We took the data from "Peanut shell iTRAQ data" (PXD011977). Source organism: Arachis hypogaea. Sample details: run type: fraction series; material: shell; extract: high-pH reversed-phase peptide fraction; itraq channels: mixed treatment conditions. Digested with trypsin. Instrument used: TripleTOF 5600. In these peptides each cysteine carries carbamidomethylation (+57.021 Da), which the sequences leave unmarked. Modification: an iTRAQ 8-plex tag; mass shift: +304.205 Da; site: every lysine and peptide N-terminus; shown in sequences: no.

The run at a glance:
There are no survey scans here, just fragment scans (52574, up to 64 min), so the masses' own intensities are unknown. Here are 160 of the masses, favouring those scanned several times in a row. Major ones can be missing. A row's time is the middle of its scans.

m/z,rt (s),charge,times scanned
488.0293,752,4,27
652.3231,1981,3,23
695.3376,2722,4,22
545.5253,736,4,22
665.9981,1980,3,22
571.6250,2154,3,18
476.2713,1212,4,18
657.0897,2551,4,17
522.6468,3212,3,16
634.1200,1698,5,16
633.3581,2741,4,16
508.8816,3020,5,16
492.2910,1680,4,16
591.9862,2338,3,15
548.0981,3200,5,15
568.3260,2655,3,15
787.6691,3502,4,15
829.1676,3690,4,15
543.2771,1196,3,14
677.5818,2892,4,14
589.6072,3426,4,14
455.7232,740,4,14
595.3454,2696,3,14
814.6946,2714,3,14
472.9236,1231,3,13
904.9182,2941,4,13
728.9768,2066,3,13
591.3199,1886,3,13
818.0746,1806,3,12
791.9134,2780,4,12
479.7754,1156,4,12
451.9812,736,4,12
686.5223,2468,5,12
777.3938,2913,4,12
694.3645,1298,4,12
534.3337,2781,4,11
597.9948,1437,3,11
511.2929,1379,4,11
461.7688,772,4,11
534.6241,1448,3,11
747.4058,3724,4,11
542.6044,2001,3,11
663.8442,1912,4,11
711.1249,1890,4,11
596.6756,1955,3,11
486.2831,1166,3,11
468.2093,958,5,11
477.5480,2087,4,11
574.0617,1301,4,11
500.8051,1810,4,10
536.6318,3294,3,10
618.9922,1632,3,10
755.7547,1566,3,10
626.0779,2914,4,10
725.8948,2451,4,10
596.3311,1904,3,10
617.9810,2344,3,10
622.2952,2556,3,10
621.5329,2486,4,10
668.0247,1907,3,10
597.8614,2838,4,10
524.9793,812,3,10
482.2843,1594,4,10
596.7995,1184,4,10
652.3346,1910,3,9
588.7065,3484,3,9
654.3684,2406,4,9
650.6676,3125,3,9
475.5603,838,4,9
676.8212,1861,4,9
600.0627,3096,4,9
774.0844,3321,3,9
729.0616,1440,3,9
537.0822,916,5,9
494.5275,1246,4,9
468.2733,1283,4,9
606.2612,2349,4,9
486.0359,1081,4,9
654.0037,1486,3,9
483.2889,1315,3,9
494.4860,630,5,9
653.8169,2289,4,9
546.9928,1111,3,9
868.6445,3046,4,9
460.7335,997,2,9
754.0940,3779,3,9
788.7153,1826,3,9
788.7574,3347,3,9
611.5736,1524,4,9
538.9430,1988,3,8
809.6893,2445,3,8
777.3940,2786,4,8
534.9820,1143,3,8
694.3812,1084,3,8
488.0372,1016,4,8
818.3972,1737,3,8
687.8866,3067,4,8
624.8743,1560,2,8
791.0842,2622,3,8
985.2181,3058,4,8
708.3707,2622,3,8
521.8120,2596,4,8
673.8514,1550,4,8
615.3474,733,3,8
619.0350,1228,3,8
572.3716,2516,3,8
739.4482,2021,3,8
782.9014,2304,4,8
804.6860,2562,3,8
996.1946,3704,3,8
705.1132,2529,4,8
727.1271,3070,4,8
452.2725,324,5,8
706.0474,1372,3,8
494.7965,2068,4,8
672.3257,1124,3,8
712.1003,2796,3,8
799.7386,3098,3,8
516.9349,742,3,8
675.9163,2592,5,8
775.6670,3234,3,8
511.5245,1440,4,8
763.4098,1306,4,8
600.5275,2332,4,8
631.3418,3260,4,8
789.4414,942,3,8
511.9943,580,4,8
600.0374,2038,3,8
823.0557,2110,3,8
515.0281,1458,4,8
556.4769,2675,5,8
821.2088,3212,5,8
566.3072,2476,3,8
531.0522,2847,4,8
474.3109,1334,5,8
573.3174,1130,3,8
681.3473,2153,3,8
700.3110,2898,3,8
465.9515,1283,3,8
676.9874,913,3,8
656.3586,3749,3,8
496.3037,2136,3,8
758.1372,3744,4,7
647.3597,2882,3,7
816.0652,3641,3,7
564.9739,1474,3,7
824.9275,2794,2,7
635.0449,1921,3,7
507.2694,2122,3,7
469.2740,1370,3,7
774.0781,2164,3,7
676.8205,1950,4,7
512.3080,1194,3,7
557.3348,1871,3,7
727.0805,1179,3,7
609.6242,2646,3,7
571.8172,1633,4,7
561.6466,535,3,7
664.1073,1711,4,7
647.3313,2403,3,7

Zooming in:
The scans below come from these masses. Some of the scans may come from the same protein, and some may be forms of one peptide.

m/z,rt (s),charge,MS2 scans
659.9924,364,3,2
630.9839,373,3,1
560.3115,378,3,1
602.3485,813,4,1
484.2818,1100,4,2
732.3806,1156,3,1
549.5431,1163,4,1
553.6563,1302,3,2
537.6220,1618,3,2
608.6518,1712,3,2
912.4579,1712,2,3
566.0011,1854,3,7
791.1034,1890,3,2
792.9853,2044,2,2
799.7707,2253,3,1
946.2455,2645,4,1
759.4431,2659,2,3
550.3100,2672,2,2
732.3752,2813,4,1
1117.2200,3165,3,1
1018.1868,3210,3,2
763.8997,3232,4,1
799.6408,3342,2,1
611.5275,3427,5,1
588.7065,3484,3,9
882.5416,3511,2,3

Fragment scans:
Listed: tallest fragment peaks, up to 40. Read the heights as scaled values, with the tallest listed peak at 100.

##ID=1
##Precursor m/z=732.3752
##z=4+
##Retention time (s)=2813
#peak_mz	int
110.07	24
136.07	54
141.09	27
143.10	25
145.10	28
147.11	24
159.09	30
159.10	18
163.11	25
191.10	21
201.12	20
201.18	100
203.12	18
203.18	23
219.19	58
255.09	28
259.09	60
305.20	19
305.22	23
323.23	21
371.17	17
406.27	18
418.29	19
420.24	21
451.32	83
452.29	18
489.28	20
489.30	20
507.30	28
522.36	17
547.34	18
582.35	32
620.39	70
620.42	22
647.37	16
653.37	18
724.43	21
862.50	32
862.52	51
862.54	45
Leading candidate: TTLIEPTSGNMGISMAFM(+15.99)AAMK
Match confidence: 0.40
Next best: TTLIEPTSGNMGISM(+15.99)AFMAAMK (0.10); TTLIEPTSGNM(+15.99)GISMAFMAAMK (0.10)
Labelled peaks, taking the likeliest candidate:
  451.32 y1
  489.30 b2-H2O
  582.35 y2
  620.39 b3
  724.43 y4
  862.52 b5

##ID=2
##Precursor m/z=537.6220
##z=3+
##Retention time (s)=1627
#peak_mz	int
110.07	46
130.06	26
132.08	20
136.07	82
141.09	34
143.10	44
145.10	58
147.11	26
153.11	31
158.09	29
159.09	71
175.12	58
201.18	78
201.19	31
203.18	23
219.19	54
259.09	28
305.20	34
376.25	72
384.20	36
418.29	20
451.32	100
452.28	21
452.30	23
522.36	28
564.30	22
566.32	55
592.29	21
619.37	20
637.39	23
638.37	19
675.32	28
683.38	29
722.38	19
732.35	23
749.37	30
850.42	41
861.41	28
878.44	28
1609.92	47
Leading candidate: FNALWEAHYR
Match confidence: 0.98
Labelled peaks:
  136.07 Y immonium
  159.09 W immonium
  175.12 y1
  452.28 b1
  566.32 b2
  675.32 y5

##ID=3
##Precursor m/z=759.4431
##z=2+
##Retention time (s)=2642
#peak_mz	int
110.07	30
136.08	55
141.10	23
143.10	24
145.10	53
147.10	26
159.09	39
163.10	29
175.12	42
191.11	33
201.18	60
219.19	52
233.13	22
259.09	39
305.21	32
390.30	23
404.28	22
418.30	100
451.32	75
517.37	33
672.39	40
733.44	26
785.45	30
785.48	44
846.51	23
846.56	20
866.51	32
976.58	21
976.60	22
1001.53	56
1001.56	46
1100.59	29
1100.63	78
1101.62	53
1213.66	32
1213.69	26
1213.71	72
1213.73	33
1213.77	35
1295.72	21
Leading candidate: IVSEIPTWIR
Match confidence: 0.99
Labelled peaks:
  159.09 W immonium
  175.12 y1
  305.21 intact tag
  390.30 a1
  418.30 b1
  517.37 b2
  672.39 y5
  733.44 b4
  785.48 y6
  846.51 b5
  1001.53 y8
  1100.59 y9

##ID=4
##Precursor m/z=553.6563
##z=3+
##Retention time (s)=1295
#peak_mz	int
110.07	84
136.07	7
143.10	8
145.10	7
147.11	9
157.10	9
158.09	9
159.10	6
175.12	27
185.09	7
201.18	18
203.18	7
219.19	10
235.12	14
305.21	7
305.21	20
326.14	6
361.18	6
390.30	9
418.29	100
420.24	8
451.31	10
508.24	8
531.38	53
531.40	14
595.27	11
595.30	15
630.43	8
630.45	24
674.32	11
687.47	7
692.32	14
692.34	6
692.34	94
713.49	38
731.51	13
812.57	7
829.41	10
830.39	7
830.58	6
Leading candidate: LIVTVHPSFGER
Match confidence: 0.99
Labelled peaks:
  110.07 H immonium
  157.10 int PS-CO
  158.09 y1-NH3
  175.12 y1
  185.09 int PS
  235.12 int HP
  305.21 intact tag
  361.18 y3
  390.30 a1
  418.29 b1
  508.24 y4
  531.38 b2
  595.27 y5
  630.45 b3
  674.32 y6-H2O
  692.34 y6
  713.49 b4-H2O
  731.51 b4
  830.58 b5

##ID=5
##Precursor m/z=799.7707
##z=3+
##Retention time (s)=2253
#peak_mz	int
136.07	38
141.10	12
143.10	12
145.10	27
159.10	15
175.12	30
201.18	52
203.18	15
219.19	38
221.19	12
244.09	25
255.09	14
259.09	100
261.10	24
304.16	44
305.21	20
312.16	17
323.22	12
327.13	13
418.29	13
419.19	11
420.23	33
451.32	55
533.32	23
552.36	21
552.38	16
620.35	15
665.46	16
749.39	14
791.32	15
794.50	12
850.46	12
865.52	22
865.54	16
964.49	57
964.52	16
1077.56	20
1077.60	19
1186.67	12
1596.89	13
Leading candidate: DLSETGGLNQLVAELTK picked at isotope +1
Match confidence: 0.40
Next best: DLSETGGLN(+0.98)QLVAELTK (0.30); DLSETGGLNQ(+0.98)LVAELTK (0.20)
Labelled peaks, taking the likeliest candidate:
  305.21 intact tag
  420.23 b1
  451.32 y1
  533.32 b2
  552.36 y2
  620.35 b3
  665.46 y3
  749.39 b4
  794.50 y4
  850.46 b5
  865.54 y5
  964.49 b7
  1077.56 b8

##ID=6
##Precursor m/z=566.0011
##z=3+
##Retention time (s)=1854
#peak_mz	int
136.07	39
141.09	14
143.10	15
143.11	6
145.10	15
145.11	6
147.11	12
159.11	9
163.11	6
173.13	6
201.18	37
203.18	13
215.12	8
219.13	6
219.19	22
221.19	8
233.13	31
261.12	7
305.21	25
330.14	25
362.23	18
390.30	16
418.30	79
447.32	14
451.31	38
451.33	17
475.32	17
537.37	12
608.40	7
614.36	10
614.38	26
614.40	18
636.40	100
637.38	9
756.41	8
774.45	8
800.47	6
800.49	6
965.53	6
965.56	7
Leading candidate: IFAPYSVYK
Match confidence: 0.99
Labelled peaks:
  136.07 Y immonium
  233.13 int PY-CO
  261.12 int PY
  305.21 intact tag
  390.30 a1
  418.30 b1
  451.31 y1
  537.37 a2
  608.40 a3
  614.38 y2
  636.40 b3
  800.49 y4
  965.53 b6-H2O

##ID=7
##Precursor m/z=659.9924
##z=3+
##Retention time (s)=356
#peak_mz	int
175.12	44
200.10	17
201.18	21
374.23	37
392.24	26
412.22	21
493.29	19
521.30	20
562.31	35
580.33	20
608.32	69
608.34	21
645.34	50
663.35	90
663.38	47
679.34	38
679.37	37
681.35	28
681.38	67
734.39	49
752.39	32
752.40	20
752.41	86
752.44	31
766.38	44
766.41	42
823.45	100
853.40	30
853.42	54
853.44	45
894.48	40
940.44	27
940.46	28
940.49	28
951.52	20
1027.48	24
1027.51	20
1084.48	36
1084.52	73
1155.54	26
Leading candidate: STSTAAAGSSSSASFAQR
Match confidence: 0.99
Labelled peaks:
  175.12 y1
  392.24 b1
  493.29 b2
  562.31 b3-H2O
  580.33 b3
  608.32 y5
  663.35 b4-H2O
  679.34 y6
  681.38 b4
  734.39 b5-H2O
  752.41 b5
  766.38 y7
  823.45 b6
  853.42 y8
  894.48 b7
  940.46 y9
  951.52 b8
  1027.48 y10
  1084.52 y11
  1155.54 y12

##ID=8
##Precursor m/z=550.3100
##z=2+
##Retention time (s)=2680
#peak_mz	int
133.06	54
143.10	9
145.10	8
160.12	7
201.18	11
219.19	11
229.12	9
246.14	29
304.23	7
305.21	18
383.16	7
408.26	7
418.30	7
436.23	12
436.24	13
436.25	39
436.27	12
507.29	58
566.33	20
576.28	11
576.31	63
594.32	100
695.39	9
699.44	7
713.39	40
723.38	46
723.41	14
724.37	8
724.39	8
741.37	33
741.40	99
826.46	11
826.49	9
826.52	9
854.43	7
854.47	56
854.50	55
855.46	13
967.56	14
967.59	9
Leading candidate: MASFLLN
Match confidence: 0.99
Labelled peaks:
  133.06 y1
  229.12 y2-NH3
  246.14 y2
  305.21 intact tag
  408.26 a1
  436.25 b1
  507.29 b2
  566.33 a3
  576.31 b3-H2O
  594.32 b3
  723.38 b4-H2O
  741.40 b4
  854.47 b5
  967.56 b6

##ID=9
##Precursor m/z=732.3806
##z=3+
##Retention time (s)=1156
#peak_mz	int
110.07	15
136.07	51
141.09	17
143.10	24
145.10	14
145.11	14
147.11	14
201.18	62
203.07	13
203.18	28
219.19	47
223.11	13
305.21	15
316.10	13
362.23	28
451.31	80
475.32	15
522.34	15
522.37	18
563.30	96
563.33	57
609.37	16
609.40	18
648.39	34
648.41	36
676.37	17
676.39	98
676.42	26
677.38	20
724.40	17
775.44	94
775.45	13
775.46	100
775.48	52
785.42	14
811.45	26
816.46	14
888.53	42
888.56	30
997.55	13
Leading candidate: GSNIVIMDSYSDSAK
Match confidence: 0.99
Labelled peaks:
  136.07 Y immonium
  305.21 intact tag
  362.23 b1
  451.31 y1
  563.30 b3
  609.40 y3
  676.39 b4
  775.46 b5
  811.45 y5
  888.56 b6

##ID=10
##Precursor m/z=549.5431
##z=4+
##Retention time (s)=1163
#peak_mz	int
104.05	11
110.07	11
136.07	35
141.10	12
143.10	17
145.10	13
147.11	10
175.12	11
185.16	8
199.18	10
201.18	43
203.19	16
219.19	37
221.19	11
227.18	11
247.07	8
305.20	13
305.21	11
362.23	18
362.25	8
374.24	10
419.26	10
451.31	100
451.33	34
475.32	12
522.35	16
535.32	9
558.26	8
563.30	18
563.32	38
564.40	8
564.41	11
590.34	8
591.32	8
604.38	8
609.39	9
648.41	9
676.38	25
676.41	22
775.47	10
The same neutral mass as scan 9, in a different charge state and at about the same time. The peaks in common include scan 9's b1, b3, b4, b5, y1 and y3.
Leading candidate: GSNIVIMDSYSDSAK
Match confidence: 0.99
Labelled peaks:
  104.05 M immonium
  136.07 Y immonium
  362.23 b1
  451.31 y1
  522.35 y2
  535.32 a3
  563.32 b3
  609.39 y3
  676.38 b4
  775.47 b5

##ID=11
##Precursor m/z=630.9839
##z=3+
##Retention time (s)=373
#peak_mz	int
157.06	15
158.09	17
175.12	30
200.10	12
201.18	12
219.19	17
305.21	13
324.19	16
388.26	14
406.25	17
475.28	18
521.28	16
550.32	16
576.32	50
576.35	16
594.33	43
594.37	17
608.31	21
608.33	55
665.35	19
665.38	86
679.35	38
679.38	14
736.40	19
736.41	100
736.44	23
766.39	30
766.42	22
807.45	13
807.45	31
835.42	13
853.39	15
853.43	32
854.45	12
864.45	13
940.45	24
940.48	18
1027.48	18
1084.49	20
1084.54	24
Against scan 7, this peptide measures about 87.03 Da lighter. Shared peaks include scan 7's y1, y5, y6, y7, y8, y9 and y10. Shifted by that mass: that scan's b5 to 665.38 (b4 here), b6 to 736.41 (b5 here), b7 to 807.45 (b6 here).
Leading candidate: TSTAAAGSSSSASFAQR
Match confidence: 0.99
Labelled peaks:
  175.12 y1
  305.21 intact tag
  475.28 b2-H2O
  521.28 y4
  576.32 b3-H2O
  594.33 b3
  608.31 y5
  665.38 b4
  679.35 y6
  736.41 b5
  766.39 y7
  807.45 b6
  835.42 y8-H2O
  853.43 y8
  940.45 y9
  1027.48 y10
  1084.49 y11

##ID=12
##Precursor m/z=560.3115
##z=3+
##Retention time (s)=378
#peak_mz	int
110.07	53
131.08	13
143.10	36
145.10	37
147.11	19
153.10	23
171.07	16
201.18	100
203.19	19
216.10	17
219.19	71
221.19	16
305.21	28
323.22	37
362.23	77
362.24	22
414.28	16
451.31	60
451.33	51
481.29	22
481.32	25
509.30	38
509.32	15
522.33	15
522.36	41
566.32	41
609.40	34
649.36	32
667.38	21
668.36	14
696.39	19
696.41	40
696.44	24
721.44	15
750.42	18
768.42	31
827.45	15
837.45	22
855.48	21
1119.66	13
Leading candidate: GFGTTSQSSAK
Match confidence: 0.99
Labelled peaks:
  362.23 b1
  451.31 y1
  481.32 a2
  509.30 b2
  522.36 y2
  566.32 b3
  609.40 y3
  649.36 b4-H2O
  667.38 b4
  696.41 y4
  750.42 b5-H2O
  768.42 b5
  837.45 b6-H2O

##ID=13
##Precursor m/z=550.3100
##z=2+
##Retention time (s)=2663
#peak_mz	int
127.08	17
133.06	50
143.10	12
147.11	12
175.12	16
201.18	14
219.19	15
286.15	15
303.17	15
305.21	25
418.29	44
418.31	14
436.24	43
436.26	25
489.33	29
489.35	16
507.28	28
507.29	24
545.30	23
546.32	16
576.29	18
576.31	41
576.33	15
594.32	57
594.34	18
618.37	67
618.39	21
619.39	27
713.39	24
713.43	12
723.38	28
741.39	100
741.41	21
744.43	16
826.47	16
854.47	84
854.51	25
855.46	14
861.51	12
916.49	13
Same precursor as scan 8 and at about the same time. Shared peaks include scan 8's b2, b3, b4, b5 and y1.
Leading candidate: MASFLLN
Match confidence: 0.95
Labelled peaks:
  133.06 y1
  507.29 b2
  576.31 b3-H2O
  594.32 b3
  713.39 a4
  723.38 b4-H2O
  741.39 b4
  826.47 a5
  854.47 b5

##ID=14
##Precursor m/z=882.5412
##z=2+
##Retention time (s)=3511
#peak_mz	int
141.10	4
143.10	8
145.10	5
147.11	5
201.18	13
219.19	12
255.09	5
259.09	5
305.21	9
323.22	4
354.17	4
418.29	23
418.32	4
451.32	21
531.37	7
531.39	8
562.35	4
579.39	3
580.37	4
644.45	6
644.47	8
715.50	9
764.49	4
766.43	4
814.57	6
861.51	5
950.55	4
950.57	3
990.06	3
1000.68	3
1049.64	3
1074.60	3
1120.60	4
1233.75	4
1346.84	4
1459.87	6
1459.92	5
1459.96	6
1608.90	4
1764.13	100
Leading candidate: ILLAVADALEK
Match confidence: 0.99
Labelled peaks:
  418.29 b1
  451.32 y1
  531.37 b2
  562.35 y2-H2O
  580.37 y2
  644.47 b3
  715.50 b4
  764.49 y4
  814.57 b5
  861.51 y5-H2O
  950.55 y6
  1233.75 y9
  1346.84 y10

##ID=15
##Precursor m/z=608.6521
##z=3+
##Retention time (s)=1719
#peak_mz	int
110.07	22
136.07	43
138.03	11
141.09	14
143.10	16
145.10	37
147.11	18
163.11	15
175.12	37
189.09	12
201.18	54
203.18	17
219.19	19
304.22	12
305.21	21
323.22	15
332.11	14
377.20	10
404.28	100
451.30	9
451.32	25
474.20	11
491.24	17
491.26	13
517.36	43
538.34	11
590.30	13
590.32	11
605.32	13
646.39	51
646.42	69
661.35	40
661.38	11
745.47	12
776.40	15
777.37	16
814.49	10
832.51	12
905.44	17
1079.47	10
Leading candidate: VLEVSSEDAVNMAR
Match confidence: 0.99
Labelled peaks:
  175.12 y1
  305.21 intact tag
  332.11 int SED
  377.20 y3
  404.28 b1
  474.20 y4-NH3
  491.24 y4
  517.36 b2
  590.30 y5
  646.42 b3
  661.35 y6
  745.47 b4
  814.49 b5-H2O
  832.51 b5
  1079.47 y10

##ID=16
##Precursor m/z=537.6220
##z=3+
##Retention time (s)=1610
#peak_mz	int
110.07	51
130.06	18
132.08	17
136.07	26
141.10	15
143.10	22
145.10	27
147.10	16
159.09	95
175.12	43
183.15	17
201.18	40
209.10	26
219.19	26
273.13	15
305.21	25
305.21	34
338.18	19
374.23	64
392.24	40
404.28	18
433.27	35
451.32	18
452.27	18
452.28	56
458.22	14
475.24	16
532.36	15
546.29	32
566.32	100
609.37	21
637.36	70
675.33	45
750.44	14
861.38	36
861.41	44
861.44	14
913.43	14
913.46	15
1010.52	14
Same precursor as scan 2 and at about the same time. Shared peaks include that scan's b1, b2, y1 and y5.
Leading candidate: FNALWEAHYR
Match confidence: 0.99
Labelled peaks:
  110.07 H immonium
  136.07 Y immonium
  159.09 W immonium
  175.12 y1
  209.10 int AH
  305.21 intact tag
  338.18 y2
  452.28 b1
  458.22 y3-NH3
  475.24 y3
  546.29 y4
  566.32 b2
  609.37 a3
  637.36 b3
  675.33 y5
  750.44 b4
  861.41 y6

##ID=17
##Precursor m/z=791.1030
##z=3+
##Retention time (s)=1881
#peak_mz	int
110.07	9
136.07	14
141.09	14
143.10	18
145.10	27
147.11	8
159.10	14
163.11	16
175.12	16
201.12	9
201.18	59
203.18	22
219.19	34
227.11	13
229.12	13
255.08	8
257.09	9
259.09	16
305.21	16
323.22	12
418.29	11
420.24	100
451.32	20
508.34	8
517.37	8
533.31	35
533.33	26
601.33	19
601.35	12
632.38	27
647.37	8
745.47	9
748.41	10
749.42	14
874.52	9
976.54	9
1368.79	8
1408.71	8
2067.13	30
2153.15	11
Leading candidate: DIVIEETSKFPELSR
Match confidence: 0.99
Labelled peaks:
  175.12 y1
  305.21 intact tag
  420.24 b1
  533.33 b2
  601.33 y5
  632.38 b3
  745.47 b4
  748.41 y6
  749.42 y10²⁺
  874.52 b5
  976.54 y14²⁺
  1368.79 y9

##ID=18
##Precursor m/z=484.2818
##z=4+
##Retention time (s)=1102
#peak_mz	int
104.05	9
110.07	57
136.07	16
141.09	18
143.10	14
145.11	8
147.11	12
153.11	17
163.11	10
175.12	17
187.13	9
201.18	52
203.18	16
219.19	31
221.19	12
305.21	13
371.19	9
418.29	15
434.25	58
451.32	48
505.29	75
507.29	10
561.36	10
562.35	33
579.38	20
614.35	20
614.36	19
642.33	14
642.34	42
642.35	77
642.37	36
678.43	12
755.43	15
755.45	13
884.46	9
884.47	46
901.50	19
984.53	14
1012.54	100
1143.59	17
Leading candidate: EAHIEQMIVQK
Match confidence: 0.99
Labelled peaks:
  104.05 M immonium
  110.07 H immonium
  305.21 intact tag
  371.19 int IEQ
  434.25 b1
  451.32 y1
  505.29 b2
  561.36 y2-H2O
  562.35 y2-NH3
  579.38 y2
  614.36 a3
  642.35 b3
  678.43 y3
  755.43 b4
  884.47 b5
  984.53 a6
  1012.54 b6
  1143.59 b7

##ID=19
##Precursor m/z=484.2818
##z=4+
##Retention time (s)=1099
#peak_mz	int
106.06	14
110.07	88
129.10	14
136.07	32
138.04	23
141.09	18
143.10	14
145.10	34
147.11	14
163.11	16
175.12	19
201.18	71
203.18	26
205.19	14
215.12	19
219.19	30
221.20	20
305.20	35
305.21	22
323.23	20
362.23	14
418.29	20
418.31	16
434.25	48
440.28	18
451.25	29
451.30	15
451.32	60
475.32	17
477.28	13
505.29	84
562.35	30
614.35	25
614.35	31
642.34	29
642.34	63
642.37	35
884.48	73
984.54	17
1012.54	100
The same precursor as scan 18 and at about the same time. Recurring here: scan 18's b1, b2, b3, b5, b6 and y1.
Leading candidate: EAHIEQMIVQK
Match confidence: 0.99
Labelled peaks:
  110.07 H immonium
  305.21 intact tag
  434.25 b1
  451.32 y1
  477.28 y9³⁺
  505.29 b2
  562.35 y2-NH3
  614.35 a3
  642.34 b3
  884.48 b5
  984.54 a6
  1012.54 b6

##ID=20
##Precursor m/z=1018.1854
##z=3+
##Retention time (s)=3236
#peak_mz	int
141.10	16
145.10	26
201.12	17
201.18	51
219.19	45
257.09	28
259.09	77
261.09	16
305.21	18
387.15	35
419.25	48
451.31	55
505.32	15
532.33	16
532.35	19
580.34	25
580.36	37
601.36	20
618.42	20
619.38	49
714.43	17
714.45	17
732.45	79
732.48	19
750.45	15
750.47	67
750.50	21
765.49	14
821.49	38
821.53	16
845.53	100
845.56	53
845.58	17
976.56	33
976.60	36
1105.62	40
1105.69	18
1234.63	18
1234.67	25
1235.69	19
Leading candidate: NLSLIMEENGVDIADAELAGLEK
Match confidence: 0.99
Labelled peaks:
  201.12 int LS
  259.09 int EE
  261.09 int ME
  387.15 int ADAE
  419.25 b1
  451.31 y1
  532.33 y7²⁺
  532.35 b2
  580.36 y2
  601.36 b3-H2O
  619.38 b3
  714.45 b4-H2O
  732.45 b4
  750.47 y4
  821.49 y5
  845.53 b5
  1105.62 b7
  1234.67 b8

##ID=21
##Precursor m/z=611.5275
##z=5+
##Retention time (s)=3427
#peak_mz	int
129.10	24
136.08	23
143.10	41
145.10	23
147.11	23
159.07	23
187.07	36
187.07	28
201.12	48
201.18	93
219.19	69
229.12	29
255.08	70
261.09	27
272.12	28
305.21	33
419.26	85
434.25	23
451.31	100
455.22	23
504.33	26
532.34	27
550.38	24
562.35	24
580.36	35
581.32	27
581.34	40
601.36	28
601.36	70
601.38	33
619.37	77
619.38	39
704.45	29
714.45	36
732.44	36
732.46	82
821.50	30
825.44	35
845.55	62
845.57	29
Compared with scan 20, this peptide measures about 1.07 Da heavier. Recurring here: scan 20's b1, b2, b3, b4, b5, y1, y2 and y5.
Leading candidate: NLSLIMEEN(+0.98)GVDIADAELAGLEK
Match confidence: 0.55
Next best: NLSLIMEENGVDIADAELAGLEK picked at isotope +1 (0.35)
Labelled peaks, taking the likeliest candidate:
  272.12 int N(+0.98)GV
  305.21 intact tag
  419.26 b1
  451.31 y1
  532.34 b2
  562.35 y2-H2O
  580.36 y2
  601.36 b3-H2O
  619.37 b3
  714.45 b4-H2O
  732.46 b4
  821.50 y5
  845.55 b5

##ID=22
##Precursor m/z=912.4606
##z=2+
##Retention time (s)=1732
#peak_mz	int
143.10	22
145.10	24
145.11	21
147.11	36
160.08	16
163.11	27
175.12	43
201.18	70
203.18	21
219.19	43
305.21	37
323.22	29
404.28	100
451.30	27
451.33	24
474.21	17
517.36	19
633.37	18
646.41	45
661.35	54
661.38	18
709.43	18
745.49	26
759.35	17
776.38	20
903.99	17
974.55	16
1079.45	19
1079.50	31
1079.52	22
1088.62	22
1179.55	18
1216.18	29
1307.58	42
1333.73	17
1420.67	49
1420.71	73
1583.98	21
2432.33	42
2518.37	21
The same neutral mass as scan 15, in a different charge state and at about the same time. Shared peaks include scan 15's b1, b2, b3, b4, y1 and y6.
Leading candidate: VLEVSSEDAVNMAR
Match confidence: 0.99
Labelled peaks:
  175.12 y1
  305.21 intact tag
  404.28 b1
  474.21 y4-NH3
  517.36 b2
  646.41 b3
  661.35 y6
  745.49 b4
  759.35 y7-NH3
  776.38 y7
  1079.50 y10
  1307.58 y12
  1333.73 b10
  1420.67 y13

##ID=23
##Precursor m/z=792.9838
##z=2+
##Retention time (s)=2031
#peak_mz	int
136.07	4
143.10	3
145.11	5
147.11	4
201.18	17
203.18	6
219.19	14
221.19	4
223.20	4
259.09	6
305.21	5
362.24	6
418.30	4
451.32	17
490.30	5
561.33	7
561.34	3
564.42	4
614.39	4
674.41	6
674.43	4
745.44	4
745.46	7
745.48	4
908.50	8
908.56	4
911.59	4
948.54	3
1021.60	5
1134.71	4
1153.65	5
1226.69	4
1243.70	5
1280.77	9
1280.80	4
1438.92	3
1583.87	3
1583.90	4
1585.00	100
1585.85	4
Leading candidate: GQALAYLLK
Match confidence: 0.99
Labelled peaks:
  136.07 Y immonium
  305.21 intact tag
  362.24 b1
  451.32 y1
  490.30 b2
  561.33 b3
  674.41 b4
  745.46 b5
  908.50 b6
  911.59 y5
  1021.60 b7
  1585.00 parent

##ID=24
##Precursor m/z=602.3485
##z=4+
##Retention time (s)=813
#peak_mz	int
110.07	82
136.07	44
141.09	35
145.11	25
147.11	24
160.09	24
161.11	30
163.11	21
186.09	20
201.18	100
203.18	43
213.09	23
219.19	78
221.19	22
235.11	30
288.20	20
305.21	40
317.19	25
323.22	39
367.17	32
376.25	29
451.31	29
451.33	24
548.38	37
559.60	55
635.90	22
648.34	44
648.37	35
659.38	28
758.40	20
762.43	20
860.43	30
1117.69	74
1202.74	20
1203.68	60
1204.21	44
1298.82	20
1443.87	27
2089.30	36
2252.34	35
Leading candidate: no confident match

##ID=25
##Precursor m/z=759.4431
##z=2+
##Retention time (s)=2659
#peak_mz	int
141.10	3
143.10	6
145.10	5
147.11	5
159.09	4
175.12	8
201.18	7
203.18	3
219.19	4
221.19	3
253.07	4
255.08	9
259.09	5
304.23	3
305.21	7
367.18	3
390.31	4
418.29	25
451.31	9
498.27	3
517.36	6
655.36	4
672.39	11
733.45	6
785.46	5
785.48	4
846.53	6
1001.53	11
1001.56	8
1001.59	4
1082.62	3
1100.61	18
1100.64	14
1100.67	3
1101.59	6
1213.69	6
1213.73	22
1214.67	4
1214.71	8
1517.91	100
Same precursor as scan 3 and at about the same time. Shared peaks include that scan's b1, b4, b5, y1, y5, y6, y8 and y9.
Leading candidate: IVSEIPTWIR
Match confidence: 0.99
Labelled peaks:
  159.09 W immonium
  175.12 y1
  390.31 a1
  418.29 b1
  498.27 int IPTW
  517.36 b2
  655.36 y5-NH3
  672.39 y5
  733.45 b4
  785.46 y6
  846.53 b5
  1001.53 y8
  1100.61 y9

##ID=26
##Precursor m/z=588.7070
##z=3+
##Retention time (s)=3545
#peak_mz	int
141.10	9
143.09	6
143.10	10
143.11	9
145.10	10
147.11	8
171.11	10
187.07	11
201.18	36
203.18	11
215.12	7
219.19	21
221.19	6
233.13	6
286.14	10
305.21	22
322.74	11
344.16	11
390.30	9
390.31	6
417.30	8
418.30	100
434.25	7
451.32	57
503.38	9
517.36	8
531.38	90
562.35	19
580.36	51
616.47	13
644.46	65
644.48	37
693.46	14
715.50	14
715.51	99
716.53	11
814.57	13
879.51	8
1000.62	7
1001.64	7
The same neutral mass as scan 14, at another charge. Recurring here: scan 14's b1, b2, b3, b4, b5, y1 and y2.
Leading candidate: ILLAVADALEK
Match confidence: 0.99
Labelled peaks:
  171.11 int AV
  187.07 int AD
  286.14 int VAD
  305.21 intact tag
  390.30 a1
  418.30 b1
  451.32 y1
  503.38 a2
  531.38 b2
  562.35 y2-H2O
  580.36 y2
  616.47 a3
  644.46 b3
  715.50 b4
  814.57 b5
  879.51 y5
  1000.62 b7

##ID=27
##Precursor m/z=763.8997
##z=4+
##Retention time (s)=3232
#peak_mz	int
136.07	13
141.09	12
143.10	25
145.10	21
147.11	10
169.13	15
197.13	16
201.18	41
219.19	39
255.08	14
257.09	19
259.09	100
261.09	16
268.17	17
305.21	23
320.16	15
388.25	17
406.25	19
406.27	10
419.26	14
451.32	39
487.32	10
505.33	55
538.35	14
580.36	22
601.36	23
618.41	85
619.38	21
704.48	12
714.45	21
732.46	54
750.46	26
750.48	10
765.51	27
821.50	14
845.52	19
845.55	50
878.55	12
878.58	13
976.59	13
Same neutral mass as scan 20, in a different charge state and at about the same time. Shared peaks include that scan's b1, b3, b4, b5, y1, y2, y4 and y5.
Leading candidate: NLSLIMEENGVDIADAELAGLEK
Match confidence: 0.90
Labelled peaks:
  419.26 b1
  451.32 y1
  580.36 y2
  601.36 b3-H2O
  619.38 b3
  714.45 b4-H2O
  732.46 b4
  750.46 y4
  821.50 y5
  845.55 b5
  976.59 b6

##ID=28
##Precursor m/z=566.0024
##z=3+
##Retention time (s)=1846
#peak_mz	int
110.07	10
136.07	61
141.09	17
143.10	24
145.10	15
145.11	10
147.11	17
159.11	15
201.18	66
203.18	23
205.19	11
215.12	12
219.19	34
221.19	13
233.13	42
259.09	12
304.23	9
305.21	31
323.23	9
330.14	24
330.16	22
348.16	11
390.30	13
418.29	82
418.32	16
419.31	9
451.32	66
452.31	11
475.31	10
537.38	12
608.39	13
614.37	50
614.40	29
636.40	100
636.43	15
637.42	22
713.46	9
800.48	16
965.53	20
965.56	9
The same precursor as scan 6 and at about the same time. The peaks in common include scan 6's b1, b3, y1, y2 and y4.
Leading candidate: IFAPYSVYK
Match confidence: 0.99
Labelled peaks:
  136.07 Y immonium
  305.21 intact tag
  330.14 int PYS-H2O
  348.16 int PYS
  390.30 a1
  418.29 b1
  451.32 y1
  537.38 a2
  614.37 y2
  636.40 b3
  713.46 y3
  800.48 y4
  965.53 b6-H2O

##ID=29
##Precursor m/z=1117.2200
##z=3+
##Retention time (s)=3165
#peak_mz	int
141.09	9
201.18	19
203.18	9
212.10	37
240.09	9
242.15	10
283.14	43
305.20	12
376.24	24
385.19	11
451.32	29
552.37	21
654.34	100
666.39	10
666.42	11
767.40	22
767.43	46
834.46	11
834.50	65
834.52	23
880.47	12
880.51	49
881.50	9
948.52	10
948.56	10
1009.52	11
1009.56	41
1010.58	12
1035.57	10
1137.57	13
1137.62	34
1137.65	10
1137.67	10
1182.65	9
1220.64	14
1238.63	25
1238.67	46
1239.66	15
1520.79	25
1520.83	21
Leading candidate: AYDLLEQTPNAFMLQQFSNPANTK
Match confidence: 0.99
Labelled peaks:
  242.15 int LQ
  376.24 b1
  451.32 y1
  552.37 y2
  654.34 b3
  767.43 b4
  834.50 y5
  880.51 b5
  948.52 y6
  1009.56 b6
  1035.57 y7
  1137.62 b7
  1182.65 y8
  1220.64 b8-H2O
  1238.67 b8
  1520.79 b11

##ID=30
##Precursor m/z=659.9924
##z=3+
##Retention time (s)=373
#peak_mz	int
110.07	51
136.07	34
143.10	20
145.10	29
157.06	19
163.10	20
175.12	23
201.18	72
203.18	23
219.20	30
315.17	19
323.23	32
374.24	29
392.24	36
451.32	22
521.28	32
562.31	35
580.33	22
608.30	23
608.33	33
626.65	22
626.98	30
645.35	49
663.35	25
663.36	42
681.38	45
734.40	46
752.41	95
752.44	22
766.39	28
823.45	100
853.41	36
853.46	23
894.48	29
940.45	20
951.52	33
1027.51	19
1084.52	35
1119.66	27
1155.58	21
Same precursor as scan 7 and at about the same time. Recurring here: that scan's b7, b8, y1, y5, y7, y8, y9 and y11.
Leading candidate: STSTAAAGSSSSASFAQR
Match confidence: 0.99
Labelled peaks:
  175.12 y1
  315.17 int TAAA
  392.24 b1
  521.28 y4
  562.31 b3-H2O
  580.33 b3
  608.33 y5
  663.36 b4-H2O
  681.38 b4
  734.40 b5-H2O
  752.41 b5
  766.39 y7
  823.45 b6
  853.41 y8
  894.48 b7
  940.45 y9
  951.52 b8
  1084.52 y11

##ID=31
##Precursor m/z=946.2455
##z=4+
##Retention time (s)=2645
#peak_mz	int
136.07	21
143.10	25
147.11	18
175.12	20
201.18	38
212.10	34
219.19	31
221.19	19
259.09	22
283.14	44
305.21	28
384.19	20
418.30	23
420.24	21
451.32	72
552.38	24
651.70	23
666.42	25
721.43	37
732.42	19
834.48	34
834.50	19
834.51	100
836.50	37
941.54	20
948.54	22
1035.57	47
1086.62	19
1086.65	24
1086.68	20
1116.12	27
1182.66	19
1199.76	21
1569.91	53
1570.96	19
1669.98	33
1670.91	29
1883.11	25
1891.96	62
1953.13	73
Relative to scan 29, this peptide measures about 432.31 Da heavier. Shared peaks include that scan's y1, y2, y5, y6, y7 and y8. Shifted by that mass: scan 29's b3 to 1086.65 (b4 here), b7 to 1569.91 (b8 here), b11 to 1953.13 (b12 here).
Leading candidate: KAYDLLEQTPNAFMLQQFSNPANTK
Match confidence: 0.99
Labelled peaks:
  451.32 y1
  552.38 y2
  666.42 y3
  721.43 b7²⁺
  834.50 y5
  941.54 b11²⁺
  948.54 y6
  1035.57 y7
  1086.65 b4
  1116.12 b14²⁺
  1182.66 y8
  1569.91 b8
  1953.13 b12

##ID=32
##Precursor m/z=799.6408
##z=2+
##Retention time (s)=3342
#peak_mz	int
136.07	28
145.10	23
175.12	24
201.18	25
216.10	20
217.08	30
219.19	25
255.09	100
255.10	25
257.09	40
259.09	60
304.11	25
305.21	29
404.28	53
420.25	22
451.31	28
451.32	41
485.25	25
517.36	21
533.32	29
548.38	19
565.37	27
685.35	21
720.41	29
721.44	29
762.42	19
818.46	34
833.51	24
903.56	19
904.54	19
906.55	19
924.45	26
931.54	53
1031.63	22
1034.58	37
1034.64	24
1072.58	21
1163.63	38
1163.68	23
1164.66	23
Leading candidate: unidentified

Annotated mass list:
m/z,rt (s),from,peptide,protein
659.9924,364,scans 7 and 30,STSTAAAGSSSSASFAQR,Cysteine synthase (A0A444ZMJ6)
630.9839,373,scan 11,TSTAAAGSSSSASFAQR,Cysteine synthase (A0A444ZMJ6)
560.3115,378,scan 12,GFGTTSQSSAK,Rhodanese domain-containing protein (A0A445EJR8)
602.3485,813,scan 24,unknown,-
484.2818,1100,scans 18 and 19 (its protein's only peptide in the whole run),EAHIEQMIVQK,Structural maintenance of chromosomes protein (A0A445AEY8) (rests on one peptide)
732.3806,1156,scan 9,GSNIVIMDSYSDSAK,Rhodanese domain-containing protein (A0A445EJR8)
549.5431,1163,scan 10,GSNIVIMDSYSDSAK,Rhodanese domain-containing protein (A0A445EJR8)
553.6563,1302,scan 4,LIVTVHPSFGER,Cysteine synthase (A0A444ZMJ6)
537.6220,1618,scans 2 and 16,FNALWEAHYR,Sucrose-phosphatase (A0A445E7P4)
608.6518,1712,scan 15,VLEVSSEDAVNMAR,Cysteine synthase (A0A444ZMJ6)
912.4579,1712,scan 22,VLEVSSEDAVNMAR,Cysteine synthase (A0A444ZMJ6)
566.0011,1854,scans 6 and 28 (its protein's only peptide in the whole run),IFAPYSVYK,Uncharacterized protein (A0A444YKS3) (rests on one peptide)
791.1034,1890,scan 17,DIVIEETSKFPELSR,Sucrose-phosphatase (A0A445E7P4)
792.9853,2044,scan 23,GQALAYLLK,Sucrose-phosphatase (A0A445E7P4)
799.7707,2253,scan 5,DLSETGGLNQLVAELTK picked at isotope +1 (modification uncertain),Delta-1-pyrroline-5-carboxylate synthase (A0A444ZNE3)
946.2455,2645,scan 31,KAYDLLEQTPNAFMLQQFSNPANTK,Cysteine synthase (A0A444ZMJ6)
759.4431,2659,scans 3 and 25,IVSEIPTWIR,2-hydroxyisoflavanone dehydratase (A0A6B9VER0)
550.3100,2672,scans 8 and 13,MASFLLN,2-hydroxyisoflavanone dehydratase (A0A6B9VER0)
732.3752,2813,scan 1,TTLIEPTSGNMGISMAFM(+15.99)AAMK (only a guess),"Cysteine synthase (A0A444ZMJ6), if the peptide is right"
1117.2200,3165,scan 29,AYDLLEQTPNAFMLQQFSNPANTK,Cysteine synthase (A0A444ZMJ6)
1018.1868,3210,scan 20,NLSLIMEENGVDIADAELAGLEK,Delta-1-pyrroline-5-carboxylate synthase (A0A444ZNE3)
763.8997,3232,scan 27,NLSLIMEENGVDIADAELAGLEK,Delta-1-pyrroline-5-carboxylate synthase (A0A444ZNE3)
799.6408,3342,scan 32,unknown,-
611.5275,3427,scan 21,NLSLIMEEN(+0.98)GVDIADAELAGLEK (uncertain),Delta-1-pyrroline-5-carboxylate synthase (A0A444ZNE3)
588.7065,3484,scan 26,ILLAVADALEK,Delta-1-pyrroline-5-carboxylate synthase (A0A444ZNE3)
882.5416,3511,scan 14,ILLAVADALEK,Delta-1-pyrroline-5-carboxylate synthase (A0A444ZNE3)

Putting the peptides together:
- Scans 2, 16, 17 and 23: 3 peptides of Sucrose-phosphatase (Ahy_A02g005746, A0A445E7P4). These scans cover residues 34-43, 105-119 and 177-185 of its 255 residues.
- Scans 3, 8, 13 and 25: 2 peptides of 2-hydroxyisoflavanone dehydratase (DS421_19g674250, A0A6B9VER0). These scans cover residues 9-18 and 317-323 of its 323 residues.
- Scans 4, 7, 11, 15, 22, 29, 30 and 31: 6 peptides of Cysteine synthase (Ahy_B04g072149, A0A444ZMJ6). These scans cover residues 30-47, 186-210, 302-315 and 349-360 of its 383 residues. Scan 1 may belong here too.
- Scans 5, 14, 20, 21, 26 and 27: 3 peptides of Delta-1-pyrroline-5-carboxylate synthase (Ahy_B04g072623, A0A444ZNE3). These scans cover residues 358-391 and 592-608 of its 755 residues.
- Scans 9, 10 and 12: 2 peptides of Rhodanese domain-containing protein (Ahy_A01g000286, A0A445EJR8). These scans cover residues 315-329 and 386-396 of its 402 residues.